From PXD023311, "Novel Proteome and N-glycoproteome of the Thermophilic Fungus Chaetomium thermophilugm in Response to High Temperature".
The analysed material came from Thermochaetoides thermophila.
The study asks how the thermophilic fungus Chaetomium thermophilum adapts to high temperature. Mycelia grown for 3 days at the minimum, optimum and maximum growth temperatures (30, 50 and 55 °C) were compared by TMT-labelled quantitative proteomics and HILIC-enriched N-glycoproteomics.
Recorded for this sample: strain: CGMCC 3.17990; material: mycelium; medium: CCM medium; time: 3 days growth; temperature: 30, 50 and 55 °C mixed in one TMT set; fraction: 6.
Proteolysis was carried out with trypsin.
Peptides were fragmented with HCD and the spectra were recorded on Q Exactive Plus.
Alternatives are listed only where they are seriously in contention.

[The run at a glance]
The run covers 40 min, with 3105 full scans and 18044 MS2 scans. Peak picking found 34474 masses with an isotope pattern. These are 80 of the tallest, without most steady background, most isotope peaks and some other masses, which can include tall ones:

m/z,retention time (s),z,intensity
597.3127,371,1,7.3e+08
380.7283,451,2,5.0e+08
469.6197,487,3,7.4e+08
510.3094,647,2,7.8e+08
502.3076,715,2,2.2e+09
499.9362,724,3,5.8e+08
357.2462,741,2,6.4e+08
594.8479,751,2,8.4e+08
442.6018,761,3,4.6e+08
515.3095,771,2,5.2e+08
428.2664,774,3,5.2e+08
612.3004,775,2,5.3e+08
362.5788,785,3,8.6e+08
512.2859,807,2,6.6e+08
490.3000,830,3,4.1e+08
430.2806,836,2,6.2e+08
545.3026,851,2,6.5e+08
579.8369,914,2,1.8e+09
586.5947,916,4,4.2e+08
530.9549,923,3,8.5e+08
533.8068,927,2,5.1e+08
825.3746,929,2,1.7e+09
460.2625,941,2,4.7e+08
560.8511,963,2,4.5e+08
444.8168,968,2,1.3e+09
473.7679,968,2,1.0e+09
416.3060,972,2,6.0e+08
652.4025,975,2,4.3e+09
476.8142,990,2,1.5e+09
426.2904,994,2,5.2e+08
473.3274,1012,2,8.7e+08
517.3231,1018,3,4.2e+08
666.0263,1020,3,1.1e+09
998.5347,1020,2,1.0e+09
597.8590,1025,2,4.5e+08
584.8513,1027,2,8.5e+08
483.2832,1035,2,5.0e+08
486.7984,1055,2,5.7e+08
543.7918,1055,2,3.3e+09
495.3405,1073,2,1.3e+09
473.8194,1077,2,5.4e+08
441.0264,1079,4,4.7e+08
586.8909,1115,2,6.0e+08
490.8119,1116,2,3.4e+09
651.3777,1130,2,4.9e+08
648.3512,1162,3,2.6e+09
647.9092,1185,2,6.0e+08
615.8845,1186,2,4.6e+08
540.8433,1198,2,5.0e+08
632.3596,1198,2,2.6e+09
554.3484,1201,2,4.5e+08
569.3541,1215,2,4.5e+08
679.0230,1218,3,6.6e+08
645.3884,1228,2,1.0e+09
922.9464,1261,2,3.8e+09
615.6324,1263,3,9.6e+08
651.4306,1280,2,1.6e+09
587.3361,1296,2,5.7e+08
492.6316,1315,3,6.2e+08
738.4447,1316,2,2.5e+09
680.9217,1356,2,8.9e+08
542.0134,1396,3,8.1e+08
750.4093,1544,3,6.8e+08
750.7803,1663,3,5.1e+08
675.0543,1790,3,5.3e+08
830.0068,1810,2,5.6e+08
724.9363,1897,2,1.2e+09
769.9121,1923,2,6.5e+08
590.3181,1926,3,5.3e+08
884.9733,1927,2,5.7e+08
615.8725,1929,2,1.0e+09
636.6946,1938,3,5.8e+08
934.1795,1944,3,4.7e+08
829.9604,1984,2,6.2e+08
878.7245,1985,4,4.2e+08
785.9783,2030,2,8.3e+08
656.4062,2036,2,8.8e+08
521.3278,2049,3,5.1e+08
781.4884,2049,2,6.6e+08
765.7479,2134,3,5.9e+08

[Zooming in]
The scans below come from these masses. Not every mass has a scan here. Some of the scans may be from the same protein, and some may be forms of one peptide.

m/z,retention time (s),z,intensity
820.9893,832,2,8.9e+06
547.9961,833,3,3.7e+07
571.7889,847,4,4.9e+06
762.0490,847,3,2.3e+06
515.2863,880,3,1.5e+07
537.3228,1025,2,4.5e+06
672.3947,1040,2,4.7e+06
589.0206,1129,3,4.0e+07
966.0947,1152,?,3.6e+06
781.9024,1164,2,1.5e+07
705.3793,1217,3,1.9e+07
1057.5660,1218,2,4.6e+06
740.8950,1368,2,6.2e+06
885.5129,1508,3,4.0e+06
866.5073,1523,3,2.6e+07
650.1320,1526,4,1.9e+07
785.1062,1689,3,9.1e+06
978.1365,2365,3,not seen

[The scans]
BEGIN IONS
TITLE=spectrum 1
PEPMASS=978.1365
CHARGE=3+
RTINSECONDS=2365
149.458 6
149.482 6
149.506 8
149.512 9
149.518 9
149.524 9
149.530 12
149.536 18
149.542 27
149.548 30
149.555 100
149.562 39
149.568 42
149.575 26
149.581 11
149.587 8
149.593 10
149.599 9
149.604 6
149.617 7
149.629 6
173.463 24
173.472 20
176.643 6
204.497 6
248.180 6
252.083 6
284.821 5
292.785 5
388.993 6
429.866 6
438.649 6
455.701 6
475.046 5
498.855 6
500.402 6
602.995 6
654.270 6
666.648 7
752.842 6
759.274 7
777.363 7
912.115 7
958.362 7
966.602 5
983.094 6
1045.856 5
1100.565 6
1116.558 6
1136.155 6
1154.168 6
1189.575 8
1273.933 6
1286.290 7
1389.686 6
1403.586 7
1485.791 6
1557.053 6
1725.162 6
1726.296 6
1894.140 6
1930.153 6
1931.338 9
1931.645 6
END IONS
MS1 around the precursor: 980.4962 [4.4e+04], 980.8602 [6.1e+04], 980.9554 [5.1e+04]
Best hit: unknown

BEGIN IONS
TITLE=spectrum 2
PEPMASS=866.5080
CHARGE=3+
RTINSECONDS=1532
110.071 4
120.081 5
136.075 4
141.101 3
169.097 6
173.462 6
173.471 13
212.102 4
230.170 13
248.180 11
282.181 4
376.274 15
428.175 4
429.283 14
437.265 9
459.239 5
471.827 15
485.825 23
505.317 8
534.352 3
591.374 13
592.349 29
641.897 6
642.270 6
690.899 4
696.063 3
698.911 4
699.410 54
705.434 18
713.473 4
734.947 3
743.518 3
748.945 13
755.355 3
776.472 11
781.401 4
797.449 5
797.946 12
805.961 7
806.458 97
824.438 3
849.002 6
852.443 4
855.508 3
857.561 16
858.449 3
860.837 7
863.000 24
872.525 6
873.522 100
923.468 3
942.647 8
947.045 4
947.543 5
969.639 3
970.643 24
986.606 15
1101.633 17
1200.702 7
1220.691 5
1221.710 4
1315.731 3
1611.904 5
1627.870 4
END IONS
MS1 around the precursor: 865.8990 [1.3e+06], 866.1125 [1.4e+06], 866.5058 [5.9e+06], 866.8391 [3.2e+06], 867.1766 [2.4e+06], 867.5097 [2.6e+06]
Best hit: [TMT6plex]-K[TMT6plex]GVNLPNTDVDLPALSEK[TMT6plex]
Conf.: almost certain
Source protein: Pyruvate kinase (CTHT_0017880, G0S2N6, Chaetomium thermophilum)
Assignments:
873.522 y6
806.458 b11++
699.410 b9++
592.349 y3
970.643 b5
863.000 b12++
485.825 b5++
705.434 y4
1101.633 y8
857.561 b4
376.274 y1
986.606 y7
429.283 b4++
591.374 b7++
748.945 b10++
230.170 whole tag
797.946 b11-NH3++
776.472 y5
437.265 y6++
942.647 a5
505.317 y2
860.837 precursor-NH3+++
1200.702 y9
642.270 PNTDVD internal
641.897 b8++
169.097 PA internal
1611.904 b11
797.449 b11-H2O++
947.543 b14++ isotope
212.102 PN internal
690.899 b9-NH3++
282.181 LPA internal
428.175 PNTD internal
1627.870 y13
947.045 b14++
743.518 b3
141.101 PA-CO internal
534.352 b6++
1315.731 y10
855.508 y6-H2O

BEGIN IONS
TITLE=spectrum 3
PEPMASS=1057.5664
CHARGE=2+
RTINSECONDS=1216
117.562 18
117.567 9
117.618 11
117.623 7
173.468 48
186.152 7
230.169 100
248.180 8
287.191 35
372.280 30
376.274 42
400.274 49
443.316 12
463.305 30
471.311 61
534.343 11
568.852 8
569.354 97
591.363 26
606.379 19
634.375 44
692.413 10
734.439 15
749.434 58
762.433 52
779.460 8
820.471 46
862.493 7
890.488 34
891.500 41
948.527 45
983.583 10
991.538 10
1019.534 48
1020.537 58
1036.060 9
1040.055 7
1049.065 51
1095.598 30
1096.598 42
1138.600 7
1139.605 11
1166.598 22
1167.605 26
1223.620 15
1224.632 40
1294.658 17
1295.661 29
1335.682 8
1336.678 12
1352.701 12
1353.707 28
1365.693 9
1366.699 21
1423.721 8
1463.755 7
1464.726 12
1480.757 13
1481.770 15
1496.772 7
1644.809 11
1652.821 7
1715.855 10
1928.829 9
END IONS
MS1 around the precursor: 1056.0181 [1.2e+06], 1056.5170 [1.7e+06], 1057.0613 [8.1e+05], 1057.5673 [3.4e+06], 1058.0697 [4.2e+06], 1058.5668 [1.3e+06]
Best hit: [TMT6plex]-GIAYQQEFGAAGTGASK[TMT6plex]
Conf.: almost certain
Source protein: 1,3-beta-glucanosyltransferase (CTHT_0068680, G0SH48, Chaetomium thermophilum)
Assignments:
230.169 whole tag
471.311 b3
749.434 y6
1020.537 b7 isotope
762.433 b5
400.274 b2
1019.534 b7
820.471 y7
948.527 y9
634.375 b4
376.274 y1
891.500 y8
1224.632 y11
287.191 b1
890.488 b6
1095.598 y10
463.305 y2
372.280 a2
591.363 y4
1167.605 b8 isotope
1166.598 b8
606.379 a4
1294.658 b10
1481.770 y13 isotope
1223.620 b9
734.439 a5
1480.757 y13
443.316 a3
1352.701 y12
1336.678 y12-NH3 isotope
534.343 y3
692.413 y5
991.538 a7
1365.693 b11
1335.682 y12-NH3
1138.600 a8
862.493 a6

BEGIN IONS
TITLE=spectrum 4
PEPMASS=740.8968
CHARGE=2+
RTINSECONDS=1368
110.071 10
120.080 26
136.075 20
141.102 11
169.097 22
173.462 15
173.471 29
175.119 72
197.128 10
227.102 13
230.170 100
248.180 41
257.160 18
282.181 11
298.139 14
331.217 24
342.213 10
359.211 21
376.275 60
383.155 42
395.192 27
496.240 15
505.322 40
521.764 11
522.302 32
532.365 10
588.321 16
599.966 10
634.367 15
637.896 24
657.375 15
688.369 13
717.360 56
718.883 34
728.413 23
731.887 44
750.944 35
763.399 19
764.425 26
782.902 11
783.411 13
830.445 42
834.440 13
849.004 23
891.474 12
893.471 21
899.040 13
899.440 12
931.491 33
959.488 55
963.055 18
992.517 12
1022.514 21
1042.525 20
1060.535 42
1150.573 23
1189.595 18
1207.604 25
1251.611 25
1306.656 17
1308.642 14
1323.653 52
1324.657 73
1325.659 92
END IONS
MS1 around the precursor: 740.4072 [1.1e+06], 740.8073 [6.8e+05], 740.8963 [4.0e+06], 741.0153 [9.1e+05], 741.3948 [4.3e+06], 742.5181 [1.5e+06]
Best hit: [TMT6plex]-TQEEIETFVR
Conf.: almost certain
Source protein: Uncharacterized protein (CTHT_0001040, G0RYY7, Chaetomium thermophilum)
Assignments:
230.170 whole tag
175.119 y1
717.360 b4
959.488 b6
731.887 precursor-H2O++
830.445 b5
1060.535 b7
931.491 a6
522.302 y4
764.425 y6
120.080 imm. F
1207.604 b8
331.217 b1
1150.573 y9
1022.514 y8
893.471 y7
1042.525 b7-H2O
257.160 y2-NH3
1189.595 b8-H2O
588.321 b3

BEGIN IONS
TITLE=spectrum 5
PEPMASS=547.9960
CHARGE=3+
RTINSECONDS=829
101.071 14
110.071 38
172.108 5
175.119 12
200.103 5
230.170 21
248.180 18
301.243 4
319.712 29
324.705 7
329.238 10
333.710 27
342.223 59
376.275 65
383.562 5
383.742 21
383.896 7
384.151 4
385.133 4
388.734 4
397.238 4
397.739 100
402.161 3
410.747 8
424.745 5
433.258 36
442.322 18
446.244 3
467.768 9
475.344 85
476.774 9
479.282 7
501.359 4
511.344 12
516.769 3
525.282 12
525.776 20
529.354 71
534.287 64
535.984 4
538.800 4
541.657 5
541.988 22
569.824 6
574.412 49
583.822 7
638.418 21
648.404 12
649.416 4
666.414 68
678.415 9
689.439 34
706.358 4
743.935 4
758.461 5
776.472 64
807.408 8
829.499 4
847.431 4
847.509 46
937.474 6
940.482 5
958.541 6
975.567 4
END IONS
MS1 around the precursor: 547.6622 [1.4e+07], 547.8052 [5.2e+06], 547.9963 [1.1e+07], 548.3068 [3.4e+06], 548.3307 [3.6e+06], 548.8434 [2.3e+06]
Best hit: [TMT6plex]-VLSHQASDVVK[TMT6plex] as its M+1 isotope
Conf.: almost certain
Source protein: Adenylosuccinate lyase (CTHT_0024020, G0S543, Chaetomium thermophilum)
Assignments:
397.739 b5++
475.344 y2
529.354 b3
666.414 b4
376.275 y1
534.287 b8++
776.472 y5
574.412 y3
847.509 y6
110.071 imm. H
433.258 b6++
689.439 y4
333.710 b4++
541.988 precursor-NH3+++
230.170 whole tag
638.418 a4
525.776 b8-NH3++
442.322 b2
101.071 imm. Q
511.344 b3-H2O
648.404 b4-H2O
525.282 b8-H2O++
329.238 b1
476.774 b7++
467.768 b7-H2O++
479.282 y7-H2O++
583.822 b9++
324.705 b4-H2O++
958.541 y7-NH3
541.657 precursor-H2O+++
200.103 QA internal
424.745 b6-NH3++
172.108 QA-CO internal
758.461 y5-H2O
975.567 y7
301.243 a1
501.359 a3
829.499 y6-H2O
402.161 QASD internal

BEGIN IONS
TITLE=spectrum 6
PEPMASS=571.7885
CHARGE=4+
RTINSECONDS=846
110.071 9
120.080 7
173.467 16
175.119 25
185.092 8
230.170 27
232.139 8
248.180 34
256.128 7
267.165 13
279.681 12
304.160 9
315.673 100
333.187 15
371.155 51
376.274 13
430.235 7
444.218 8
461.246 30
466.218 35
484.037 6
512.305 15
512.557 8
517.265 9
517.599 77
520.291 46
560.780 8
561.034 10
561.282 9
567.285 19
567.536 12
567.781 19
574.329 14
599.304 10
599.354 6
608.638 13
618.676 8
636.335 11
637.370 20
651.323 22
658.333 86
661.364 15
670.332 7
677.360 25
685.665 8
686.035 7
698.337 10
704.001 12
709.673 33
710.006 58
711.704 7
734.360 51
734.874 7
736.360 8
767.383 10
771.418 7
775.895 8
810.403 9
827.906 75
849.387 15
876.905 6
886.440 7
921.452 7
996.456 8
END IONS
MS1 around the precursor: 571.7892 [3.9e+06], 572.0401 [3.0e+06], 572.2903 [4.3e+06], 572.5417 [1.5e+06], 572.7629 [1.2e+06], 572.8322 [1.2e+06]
Best hit: [TMT6plex]-REDGEDK[TMT6plex]FDC[Carbamidomethyl]IQTGR
Conf.: almost certain
Source protein: Monopolin complex subunit Csm1/Pcs1 C-terminal domain-containing protein (CTHT_0034220, G0S653, Chaetomium thermophilum)
Assignments:
315.673 b3++
517.599 b9+++
827.906 y12++
734.360 y6
466.218 b6++
461.246 y4
230.170 whole tag
175.119 y1
677.360 y9++
651.323 b12+++
567.781 precursor-NH3++++ isotope
567.285 precursor-H2O++++
849.387 y7
333.187 y3
574.329 y5
608.638 b11+++
567.536 precursor-NH3++++
636.335 b7-NH3++
767.383 b9-NH3++
775.895 b9++
444.218 y4-NH3
996.456 y8
232.139 y2
670.332 b4-NH3
430.235 b7+++
734.874 y10++
120.080 imm. F
876.905 y13-NH3++

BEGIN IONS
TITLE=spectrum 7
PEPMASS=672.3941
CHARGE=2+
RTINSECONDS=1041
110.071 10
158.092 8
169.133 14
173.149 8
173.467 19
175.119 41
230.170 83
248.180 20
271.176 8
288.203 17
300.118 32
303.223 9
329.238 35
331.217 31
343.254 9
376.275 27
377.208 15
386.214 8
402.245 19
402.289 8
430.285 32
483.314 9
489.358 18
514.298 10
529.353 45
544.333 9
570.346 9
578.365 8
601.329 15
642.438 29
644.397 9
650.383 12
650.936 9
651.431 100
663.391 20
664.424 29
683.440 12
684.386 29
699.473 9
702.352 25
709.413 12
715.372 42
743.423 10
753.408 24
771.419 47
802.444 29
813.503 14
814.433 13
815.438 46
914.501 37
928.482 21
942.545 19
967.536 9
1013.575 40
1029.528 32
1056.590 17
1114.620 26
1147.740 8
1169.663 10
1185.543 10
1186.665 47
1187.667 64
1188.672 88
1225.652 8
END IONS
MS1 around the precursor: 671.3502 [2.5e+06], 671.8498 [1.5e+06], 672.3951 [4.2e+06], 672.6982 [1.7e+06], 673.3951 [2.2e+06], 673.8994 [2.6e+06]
Best hit: [TMT6plex]-TVVIGNENLR
Conf.: almost certain
Source protein: Uncharacterized protein (CTHT_0001040, G0RYY7, Chaetomium thermophilum)
Assignments:
230.170 whole tag
815.438 y7
529.353 b3
175.119 y1
1013.575 y9
914.501 y8
430.285 b2
331.217 b1
642.438 b4
702.352 y6
663.391 precursor-H2O++
942.545 b7
402.245 y3
1056.590 b8
288.203 y2
813.503 b6
1169.663 b9
303.223 a1
402.289 a2
271.176 y2-NH3
158.092 y1-NH3

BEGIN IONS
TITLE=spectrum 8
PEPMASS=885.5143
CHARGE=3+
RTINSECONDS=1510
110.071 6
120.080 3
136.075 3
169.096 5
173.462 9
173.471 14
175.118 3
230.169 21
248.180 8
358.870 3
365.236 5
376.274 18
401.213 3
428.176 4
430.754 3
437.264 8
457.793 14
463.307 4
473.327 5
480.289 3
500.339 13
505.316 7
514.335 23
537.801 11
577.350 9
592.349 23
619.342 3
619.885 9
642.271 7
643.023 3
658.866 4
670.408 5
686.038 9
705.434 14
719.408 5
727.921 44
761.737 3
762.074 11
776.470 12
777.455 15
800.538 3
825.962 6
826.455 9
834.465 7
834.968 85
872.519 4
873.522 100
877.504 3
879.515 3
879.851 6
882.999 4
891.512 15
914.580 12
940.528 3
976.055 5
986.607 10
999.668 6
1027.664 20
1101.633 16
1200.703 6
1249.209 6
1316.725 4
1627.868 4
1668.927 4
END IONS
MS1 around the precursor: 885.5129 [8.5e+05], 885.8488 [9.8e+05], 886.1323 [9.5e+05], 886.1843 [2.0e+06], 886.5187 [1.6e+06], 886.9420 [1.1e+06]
Best hit: unknown

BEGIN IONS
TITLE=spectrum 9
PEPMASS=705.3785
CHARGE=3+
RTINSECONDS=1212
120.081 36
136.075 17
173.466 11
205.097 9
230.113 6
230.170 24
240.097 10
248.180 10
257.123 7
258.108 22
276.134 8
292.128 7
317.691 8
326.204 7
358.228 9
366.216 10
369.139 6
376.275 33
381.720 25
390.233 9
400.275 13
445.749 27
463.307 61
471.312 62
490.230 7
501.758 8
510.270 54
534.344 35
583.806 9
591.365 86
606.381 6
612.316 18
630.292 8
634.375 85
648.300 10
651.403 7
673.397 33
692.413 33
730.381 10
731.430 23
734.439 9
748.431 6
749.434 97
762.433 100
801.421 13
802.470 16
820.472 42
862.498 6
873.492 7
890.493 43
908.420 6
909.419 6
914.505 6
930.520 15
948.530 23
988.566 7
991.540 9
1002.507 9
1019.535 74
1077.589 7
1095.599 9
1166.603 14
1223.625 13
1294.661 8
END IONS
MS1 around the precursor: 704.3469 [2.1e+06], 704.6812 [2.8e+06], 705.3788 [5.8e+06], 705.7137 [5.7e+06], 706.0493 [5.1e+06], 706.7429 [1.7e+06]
The same neutral mass as scan 3, in a different charge state and at about the same time. Recurring here: that scan's y2, y3, y4, y5, y6, y7, y9 and y10.
Best hit: [TMT6plex]-GIAYQQEFGAAGTGASK[TMT6plex]
Conf.: almost certain
Source protein: 1,3-beta-glucanosyltransferase (CTHT_0068680, G0SH48, Chaetomium thermophilum)
Assignments:
762.433 b5
749.434 y6
591.365 y4
634.375 b4
1019.535 b7
471.312 b3
463.307 y2
890.493 b6
820.472 y7
120.081 imm. F
534.344 y3
376.275 y1
692.413 y5
230.170 whole tag
948.530 y9
731.430 y6-H2O
258.108 QE internal
136.075 imm. Y
930.520 y9-H2O
1166.603 b8
1223.625 b9
400.275 b2
366.216 y6-H2O++
240.097 QE-H2O internal
205.097 FG internal
1002.507 b7-NH3
734.439 a5
991.540 a7
1095.599 y10
276.134 FGA internal
1294.661 b10
1077.589 y10-H2O
257.123 QQ internal
292.128 YQ internal
873.492 y8-H2O
862.498 a6
230.113 AGT internal
606.381 a4

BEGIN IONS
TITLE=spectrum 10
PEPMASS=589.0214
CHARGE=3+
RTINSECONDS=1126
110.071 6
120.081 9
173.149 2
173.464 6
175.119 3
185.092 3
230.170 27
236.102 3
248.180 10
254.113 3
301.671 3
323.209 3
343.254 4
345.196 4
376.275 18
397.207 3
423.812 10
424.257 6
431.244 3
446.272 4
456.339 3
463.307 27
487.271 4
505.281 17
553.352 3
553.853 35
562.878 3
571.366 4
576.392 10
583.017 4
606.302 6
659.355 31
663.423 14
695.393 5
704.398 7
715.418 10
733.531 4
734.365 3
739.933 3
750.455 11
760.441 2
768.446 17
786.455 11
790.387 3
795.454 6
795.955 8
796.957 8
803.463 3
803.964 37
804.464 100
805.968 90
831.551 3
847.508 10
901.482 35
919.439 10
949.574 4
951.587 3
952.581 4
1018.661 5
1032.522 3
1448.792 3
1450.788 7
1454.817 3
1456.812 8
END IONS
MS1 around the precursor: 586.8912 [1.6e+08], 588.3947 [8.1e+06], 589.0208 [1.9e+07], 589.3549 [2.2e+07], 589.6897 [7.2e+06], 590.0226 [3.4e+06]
Best hit: [TMT6plex]-GGSLDMEIK[TMT6plex]K[TMT6plex]
Conf.: almost certain
Source protein: Carbon-sulfur lyase-like protein (CTHT_0051380, G0SDD3, Chaetomium thermophilum)
Assignments:
553.853 y5++
659.355 b5
230.170 whole tag
376.275 y1
423.812 y3++
919.439 b7
695.393 b9++
733.531 y2
583.017 precursor-H2O+++
739.933 y9++
1032.522 b8
431.244 b3

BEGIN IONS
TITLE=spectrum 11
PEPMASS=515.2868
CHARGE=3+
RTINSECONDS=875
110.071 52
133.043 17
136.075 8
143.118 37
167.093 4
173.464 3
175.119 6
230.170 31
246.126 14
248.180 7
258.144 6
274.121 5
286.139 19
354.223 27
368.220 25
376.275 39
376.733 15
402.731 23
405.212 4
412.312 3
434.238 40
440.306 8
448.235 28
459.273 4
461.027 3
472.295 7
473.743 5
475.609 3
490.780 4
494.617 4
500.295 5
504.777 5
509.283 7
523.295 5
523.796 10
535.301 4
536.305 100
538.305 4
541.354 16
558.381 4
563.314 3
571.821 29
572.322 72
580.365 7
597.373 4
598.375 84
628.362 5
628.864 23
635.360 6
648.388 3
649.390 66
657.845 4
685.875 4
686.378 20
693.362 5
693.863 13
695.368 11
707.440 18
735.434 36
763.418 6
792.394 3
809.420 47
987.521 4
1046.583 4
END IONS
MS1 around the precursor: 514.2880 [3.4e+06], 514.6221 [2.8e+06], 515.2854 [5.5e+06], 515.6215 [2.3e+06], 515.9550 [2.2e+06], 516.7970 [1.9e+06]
Best hit: [TMT6plex]-PLTGHC[Carbamidomethyl]LC[Carbamidomethyl]K[TMT6plex]
Conf.: almost certain
Source protein: Carbon-sulfur lyase-like protein (CTHT_0051380, G0SDD3, Chaetomium thermophilum)
Assignments:
536.305 y2
598.375 b4
649.390 y3
110.071 imm. H
809.420 y4
376.275 y1
735.434 b5
230.170 whole tag
448.235 b6++
368.220 b5++
707.440 a5
133.043 imm. C(cam)
541.354 b3
246.126 C[Carbamidomethyl]L-CO internal
440.306 b2
580.365 b4-H2O
509.283 precursor-H2O+++
504.777 b7++
473.743 y5++
274.121 C[Carbamidomethyl]L internal
405.212 y4++
792.394 y4-NH3
412.312 a2

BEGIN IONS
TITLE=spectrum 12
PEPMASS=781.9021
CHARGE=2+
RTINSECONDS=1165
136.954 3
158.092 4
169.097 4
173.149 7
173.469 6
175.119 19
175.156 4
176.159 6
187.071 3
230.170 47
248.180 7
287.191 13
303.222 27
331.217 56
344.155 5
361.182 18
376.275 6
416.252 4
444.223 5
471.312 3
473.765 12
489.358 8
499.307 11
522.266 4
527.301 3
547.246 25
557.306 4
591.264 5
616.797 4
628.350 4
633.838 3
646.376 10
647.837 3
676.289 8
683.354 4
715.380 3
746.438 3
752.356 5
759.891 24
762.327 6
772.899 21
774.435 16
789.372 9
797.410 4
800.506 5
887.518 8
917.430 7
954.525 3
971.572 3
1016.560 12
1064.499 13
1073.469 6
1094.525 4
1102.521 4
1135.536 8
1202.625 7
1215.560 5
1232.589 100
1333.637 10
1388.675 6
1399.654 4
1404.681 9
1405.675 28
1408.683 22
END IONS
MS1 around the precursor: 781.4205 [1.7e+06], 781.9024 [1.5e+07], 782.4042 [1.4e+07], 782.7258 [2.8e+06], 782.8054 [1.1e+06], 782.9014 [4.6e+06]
Best hit: [TMT6plex]-TPAFQLEGEGER
Conf.: almost certain
Source protein: Transcription initiation factor TFIID subunit 12 domain-containing protein (CTHT_0016500, G0S2A1, Chaetomium thermophilum)
Assignments:
1232.589 y11
331.217 b1
230.170 whole tag
303.222 a1
547.246 y5
772.899 precursor-H2O++
175.119 y1
361.182 y3
774.435 b5
1064.499 y9
1016.560 b7
499.307 b3
646.376 b4
789.372 y7
1135.536 y10
887.518 b6
676.289 y6
1202.625 b9
917.430 y8
1388.675 b11
444.223 PAFQ internal
344.155 y3-NH3
1215.560 y11-NH3
158.092 y1-NH3
169.097 PA internal
616.797 y11++
557.306 PAFQL internal
471.312 a3
187.071 EG internal
746.438 a5

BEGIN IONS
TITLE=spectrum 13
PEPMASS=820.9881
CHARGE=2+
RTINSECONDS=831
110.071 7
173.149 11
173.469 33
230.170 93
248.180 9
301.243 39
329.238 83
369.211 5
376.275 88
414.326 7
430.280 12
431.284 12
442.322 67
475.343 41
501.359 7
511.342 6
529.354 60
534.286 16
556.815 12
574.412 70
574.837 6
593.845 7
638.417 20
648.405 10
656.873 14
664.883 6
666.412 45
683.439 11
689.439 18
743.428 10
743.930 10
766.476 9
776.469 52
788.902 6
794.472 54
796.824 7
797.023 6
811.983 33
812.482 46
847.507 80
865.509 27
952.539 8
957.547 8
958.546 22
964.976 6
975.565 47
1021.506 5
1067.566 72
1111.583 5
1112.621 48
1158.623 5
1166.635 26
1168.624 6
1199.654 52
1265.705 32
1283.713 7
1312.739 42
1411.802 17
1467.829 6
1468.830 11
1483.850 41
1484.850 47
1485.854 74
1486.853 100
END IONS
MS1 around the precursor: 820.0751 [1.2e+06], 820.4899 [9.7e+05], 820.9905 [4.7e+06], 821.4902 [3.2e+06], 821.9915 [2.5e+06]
Best hit: [TMT6plex]-VLSHQASDVVK[TMT6plex]
Conf.: almost certain
Source protein: Adenylosuccinate lyase (CTHT_0024020, G0S543, Chaetomium thermophilum)
Assignments:
230.170 whole tag
376.275 y1
329.238 b1
847.507 y6
1067.566 b8
574.412 y3
442.322 b2
529.354 b3
794.472 b5
776.469 y5
1199.654 y9
1112.621 y8
975.565 y7
812.482 precursor-NH3++
666.412 b4
1312.739 y10
475.343 y2
301.243 a1
811.983 precursor-H2O++
1265.705 b10
865.509 b6
1166.635 b9
958.546 y7-NH3
638.417 a4
689.439 y4
534.286 b8++
656.873 y10++
556.815 y8++
648.405 b4-H2O
766.476 a5
957.547 y7-H2O
952.539 b7
414.326 a2
110.071 imm. H
501.359 a3
511.342 b3-H2O

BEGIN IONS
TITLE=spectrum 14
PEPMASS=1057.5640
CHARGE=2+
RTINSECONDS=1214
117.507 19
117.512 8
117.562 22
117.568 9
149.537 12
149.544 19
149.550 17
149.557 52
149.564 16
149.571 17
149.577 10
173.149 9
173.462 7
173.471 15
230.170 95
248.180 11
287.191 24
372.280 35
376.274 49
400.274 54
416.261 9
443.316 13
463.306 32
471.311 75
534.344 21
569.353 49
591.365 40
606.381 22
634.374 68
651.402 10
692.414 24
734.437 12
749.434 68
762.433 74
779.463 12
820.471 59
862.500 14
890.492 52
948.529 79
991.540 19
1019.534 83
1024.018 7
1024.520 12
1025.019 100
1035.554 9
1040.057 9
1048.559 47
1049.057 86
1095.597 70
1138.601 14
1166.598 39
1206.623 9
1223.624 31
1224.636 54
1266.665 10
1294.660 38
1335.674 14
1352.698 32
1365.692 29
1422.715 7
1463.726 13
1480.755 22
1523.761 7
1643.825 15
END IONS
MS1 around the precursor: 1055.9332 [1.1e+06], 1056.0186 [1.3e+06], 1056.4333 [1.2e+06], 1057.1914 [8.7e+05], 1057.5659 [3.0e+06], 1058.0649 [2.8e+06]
The same neutral mass as scan 9, in a different charge state and at about the same time. The peaks in common include that scan's y2, y3, y4, y5, y6, y7, y9 and y10.
Best hit: [TMT6plex]-GIAYQQEFGAAGTGASK[TMT6plex]
Conf.: almost certain
Source protein: 1,3-beta-glucanosyltransferase (CTHT_0068680, G0SH48, Chaetomium thermophilum)
Assignments:
230.170 whole tag
1049.057 precursor-NH3++
1019.534 b7
948.529 y9
471.311 b3
762.433 b5
1095.597 y10
634.374 b4
749.434 y6
820.471 y7
1224.636 y11
400.274 b2
890.492 b6
376.274 y1
1048.559 precursor-H2O++
591.365 y4
1166.598 b8
1294.660 b10
372.280 a2
463.306 y2
1352.698 y12
1223.624 b9
1365.692 b11
692.414 y5
287.191 b1
1480.755 y13
606.381 a4
534.344 y3
991.540 a7
1643.825 y14
862.500 a6
1138.601 a8
1335.674 y12-NH3
1463.726 y13-NH3
443.316 a3
734.437 a5
1266.665 a10
1523.761 b13
1422.715 b12

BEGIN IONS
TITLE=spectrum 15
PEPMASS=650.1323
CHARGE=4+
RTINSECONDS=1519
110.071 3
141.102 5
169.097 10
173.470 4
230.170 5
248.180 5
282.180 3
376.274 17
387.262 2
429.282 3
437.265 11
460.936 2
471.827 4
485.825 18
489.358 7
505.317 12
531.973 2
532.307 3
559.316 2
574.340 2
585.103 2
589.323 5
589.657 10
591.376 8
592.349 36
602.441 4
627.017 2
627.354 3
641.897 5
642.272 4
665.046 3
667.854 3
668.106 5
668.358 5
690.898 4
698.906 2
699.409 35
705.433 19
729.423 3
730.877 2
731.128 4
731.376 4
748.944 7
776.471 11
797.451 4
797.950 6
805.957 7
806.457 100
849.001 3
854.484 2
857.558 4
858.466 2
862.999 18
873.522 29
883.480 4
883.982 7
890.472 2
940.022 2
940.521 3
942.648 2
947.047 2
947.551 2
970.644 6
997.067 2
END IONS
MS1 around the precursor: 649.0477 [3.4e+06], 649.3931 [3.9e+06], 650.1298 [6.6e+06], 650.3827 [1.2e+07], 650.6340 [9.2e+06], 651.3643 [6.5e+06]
The same neutral mass as scan 2, in a different charge state and at about the same time. Shared peaks include that scan's b14++, y1, y2, y3, y4, y5, y6 and y6++.
Best hit: [TMT6plex]-K[TMT6plex]GVNLPNTDVDLPALSEK[TMT6plex]
Conf.: almost certain
Source protein: Pyruvate kinase (CTHT_0017880, G0S2N6, Chaetomium thermophilum)
Assignments:
806.457 b11++
592.349 y3
699.409 b9++
873.522 y6
705.433 y4
862.999 b12++
485.825 b5++
376.274 y1
505.317 y2
437.265 y6++
776.471 y5
169.097 PA internal
591.376 b7++
748.944 b10++
970.644 b5
797.950 b11-NH3++
141.102 PA-CO internal
230.170 whole tag
641.897 b8++
642.272 PNTDVD internal
857.558 b4
797.451 b11-H2O++
690.898 b9-NH3++
429.282 b4++
282.180 LPA internal
947.551 b14++ isotope
854.484 b12-NH3++
574.340 y3-H2O
942.648 a5
947.047 b14++

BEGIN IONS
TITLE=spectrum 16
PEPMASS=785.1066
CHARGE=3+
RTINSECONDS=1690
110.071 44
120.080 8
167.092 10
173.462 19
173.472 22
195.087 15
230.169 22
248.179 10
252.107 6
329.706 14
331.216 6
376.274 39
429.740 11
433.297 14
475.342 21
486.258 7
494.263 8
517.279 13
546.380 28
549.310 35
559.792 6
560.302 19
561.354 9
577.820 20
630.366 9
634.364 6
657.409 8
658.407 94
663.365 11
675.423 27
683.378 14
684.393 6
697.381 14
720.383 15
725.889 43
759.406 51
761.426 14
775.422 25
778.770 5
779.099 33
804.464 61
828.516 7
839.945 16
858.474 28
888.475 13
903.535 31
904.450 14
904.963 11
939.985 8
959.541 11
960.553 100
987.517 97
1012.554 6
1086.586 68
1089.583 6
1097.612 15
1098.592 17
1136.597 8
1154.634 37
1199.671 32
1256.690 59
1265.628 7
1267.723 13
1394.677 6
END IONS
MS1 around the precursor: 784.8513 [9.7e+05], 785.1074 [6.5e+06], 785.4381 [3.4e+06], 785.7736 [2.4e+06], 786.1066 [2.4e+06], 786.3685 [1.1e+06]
Best hit: no confident match
Part of the spectrum fits: [TMT6plex]-TFGQGPATFEEMGIPQGK[TMT6plex]/3 at m/z 785.08, with y1 376.274, y2 433.297, y3 561.354, y4 658.407, b4 663.365, b5 720.383, y6 828.516, b7 888.475, b9 1136.597, b10 1265.628, b11 1394.677

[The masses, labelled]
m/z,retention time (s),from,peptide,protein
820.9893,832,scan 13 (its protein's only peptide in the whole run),[TMT6plex]-VLSHQASDVVK[TMT6plex],Adenylosuccinate lyase (G0S543) (rests on one peptide)
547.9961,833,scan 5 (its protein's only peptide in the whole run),[TMT6plex]-VLSHQASDVVK[TMT6plex] as its M+1 isotope,Adenylosuccinate lyase (G0S543) (rests on one peptide)
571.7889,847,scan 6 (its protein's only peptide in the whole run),[TMT6plex]-REDGEDK[TMT6plex]FDC[Carbamidomethyl]IQTGR,Monopolin complex subunit Csm1/Pcs1 C-terminal domain-containing protein (G0S653) (rests on one peptide)
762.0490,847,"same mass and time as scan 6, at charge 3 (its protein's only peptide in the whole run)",[TMT6plex]-REDGEDK[TMT6plex]FDC[Carbamidomethyl]IQTGR,Monopolin complex subunit Csm1/Pcs1 C-terminal domain-containing protein (G0S653) (rests on one peptide)
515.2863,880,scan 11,[TMT6plex]-PLTGHC[Carbamidomethyl]LC[Carbamidomethyl]K[TMT6plex],Carbon-sulfur lyase-like protein (G0SDD3)
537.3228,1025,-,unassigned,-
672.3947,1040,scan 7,[TMT6plex]-TVVIGNENLR,Uncharacterized protein (G0RYY7)
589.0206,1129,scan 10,[TMT6plex]-GGSLDMEIK[TMT6plex]K[TMT6plex],Carbon-sulfur lyase-like protein (G0SDD3)
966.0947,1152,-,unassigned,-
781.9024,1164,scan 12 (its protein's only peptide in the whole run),[TMT6plex]-TPAFQLEGEGER,Transcription initiation factor TFIID subunit 12 domain-containing protein (G0S2A1) (rests on one peptide)
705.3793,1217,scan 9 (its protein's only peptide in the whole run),[TMT6plex]-GIAYQQEFGAAGTGASK[TMT6plex],"1,3-beta-glucanosyltransferase (G0SH48) (rests on one peptide)"
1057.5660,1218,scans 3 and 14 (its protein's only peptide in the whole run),[TMT6plex]-GIAYQQEFGAAGTGASK[TMT6plex],"1,3-beta-glucanosyltransferase (G0SH48) (rests on one peptide)"
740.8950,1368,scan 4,[TMT6plex]-TQEEIETFVR,Uncharacterized protein (G0RYY7)
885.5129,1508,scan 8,unassigned,-
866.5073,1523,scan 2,[TMT6plex]-K[TMT6plex]GVNLPNTDVDLPALSEK[TMT6plex],Pyruvate kinase (G0S2N6)
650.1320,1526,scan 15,[TMT6plex]-K[TMT6plex]GVNLPNTDVDLPALSEK[TMT6plex],Pyruvate kinase (G0S2N6)
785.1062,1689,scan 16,unassigned,-
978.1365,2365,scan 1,unassigned,-

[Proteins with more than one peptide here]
- Scans 4 and 7: 2 peptides of Uncharacterized protein (CTHT_0001040, G0RYY7, Chaetomium thermophilum). These scans cover residues 95-104 and 484-493 of its 931 residues.
- Scans 10 and 11: 2 peptides of Carbon-sulfur lyase-like protein (CTHT_0051380, G0SDD3, Chaetomium thermophilum). These scans cover residues 2-10 and 97-106 of its 136 residues.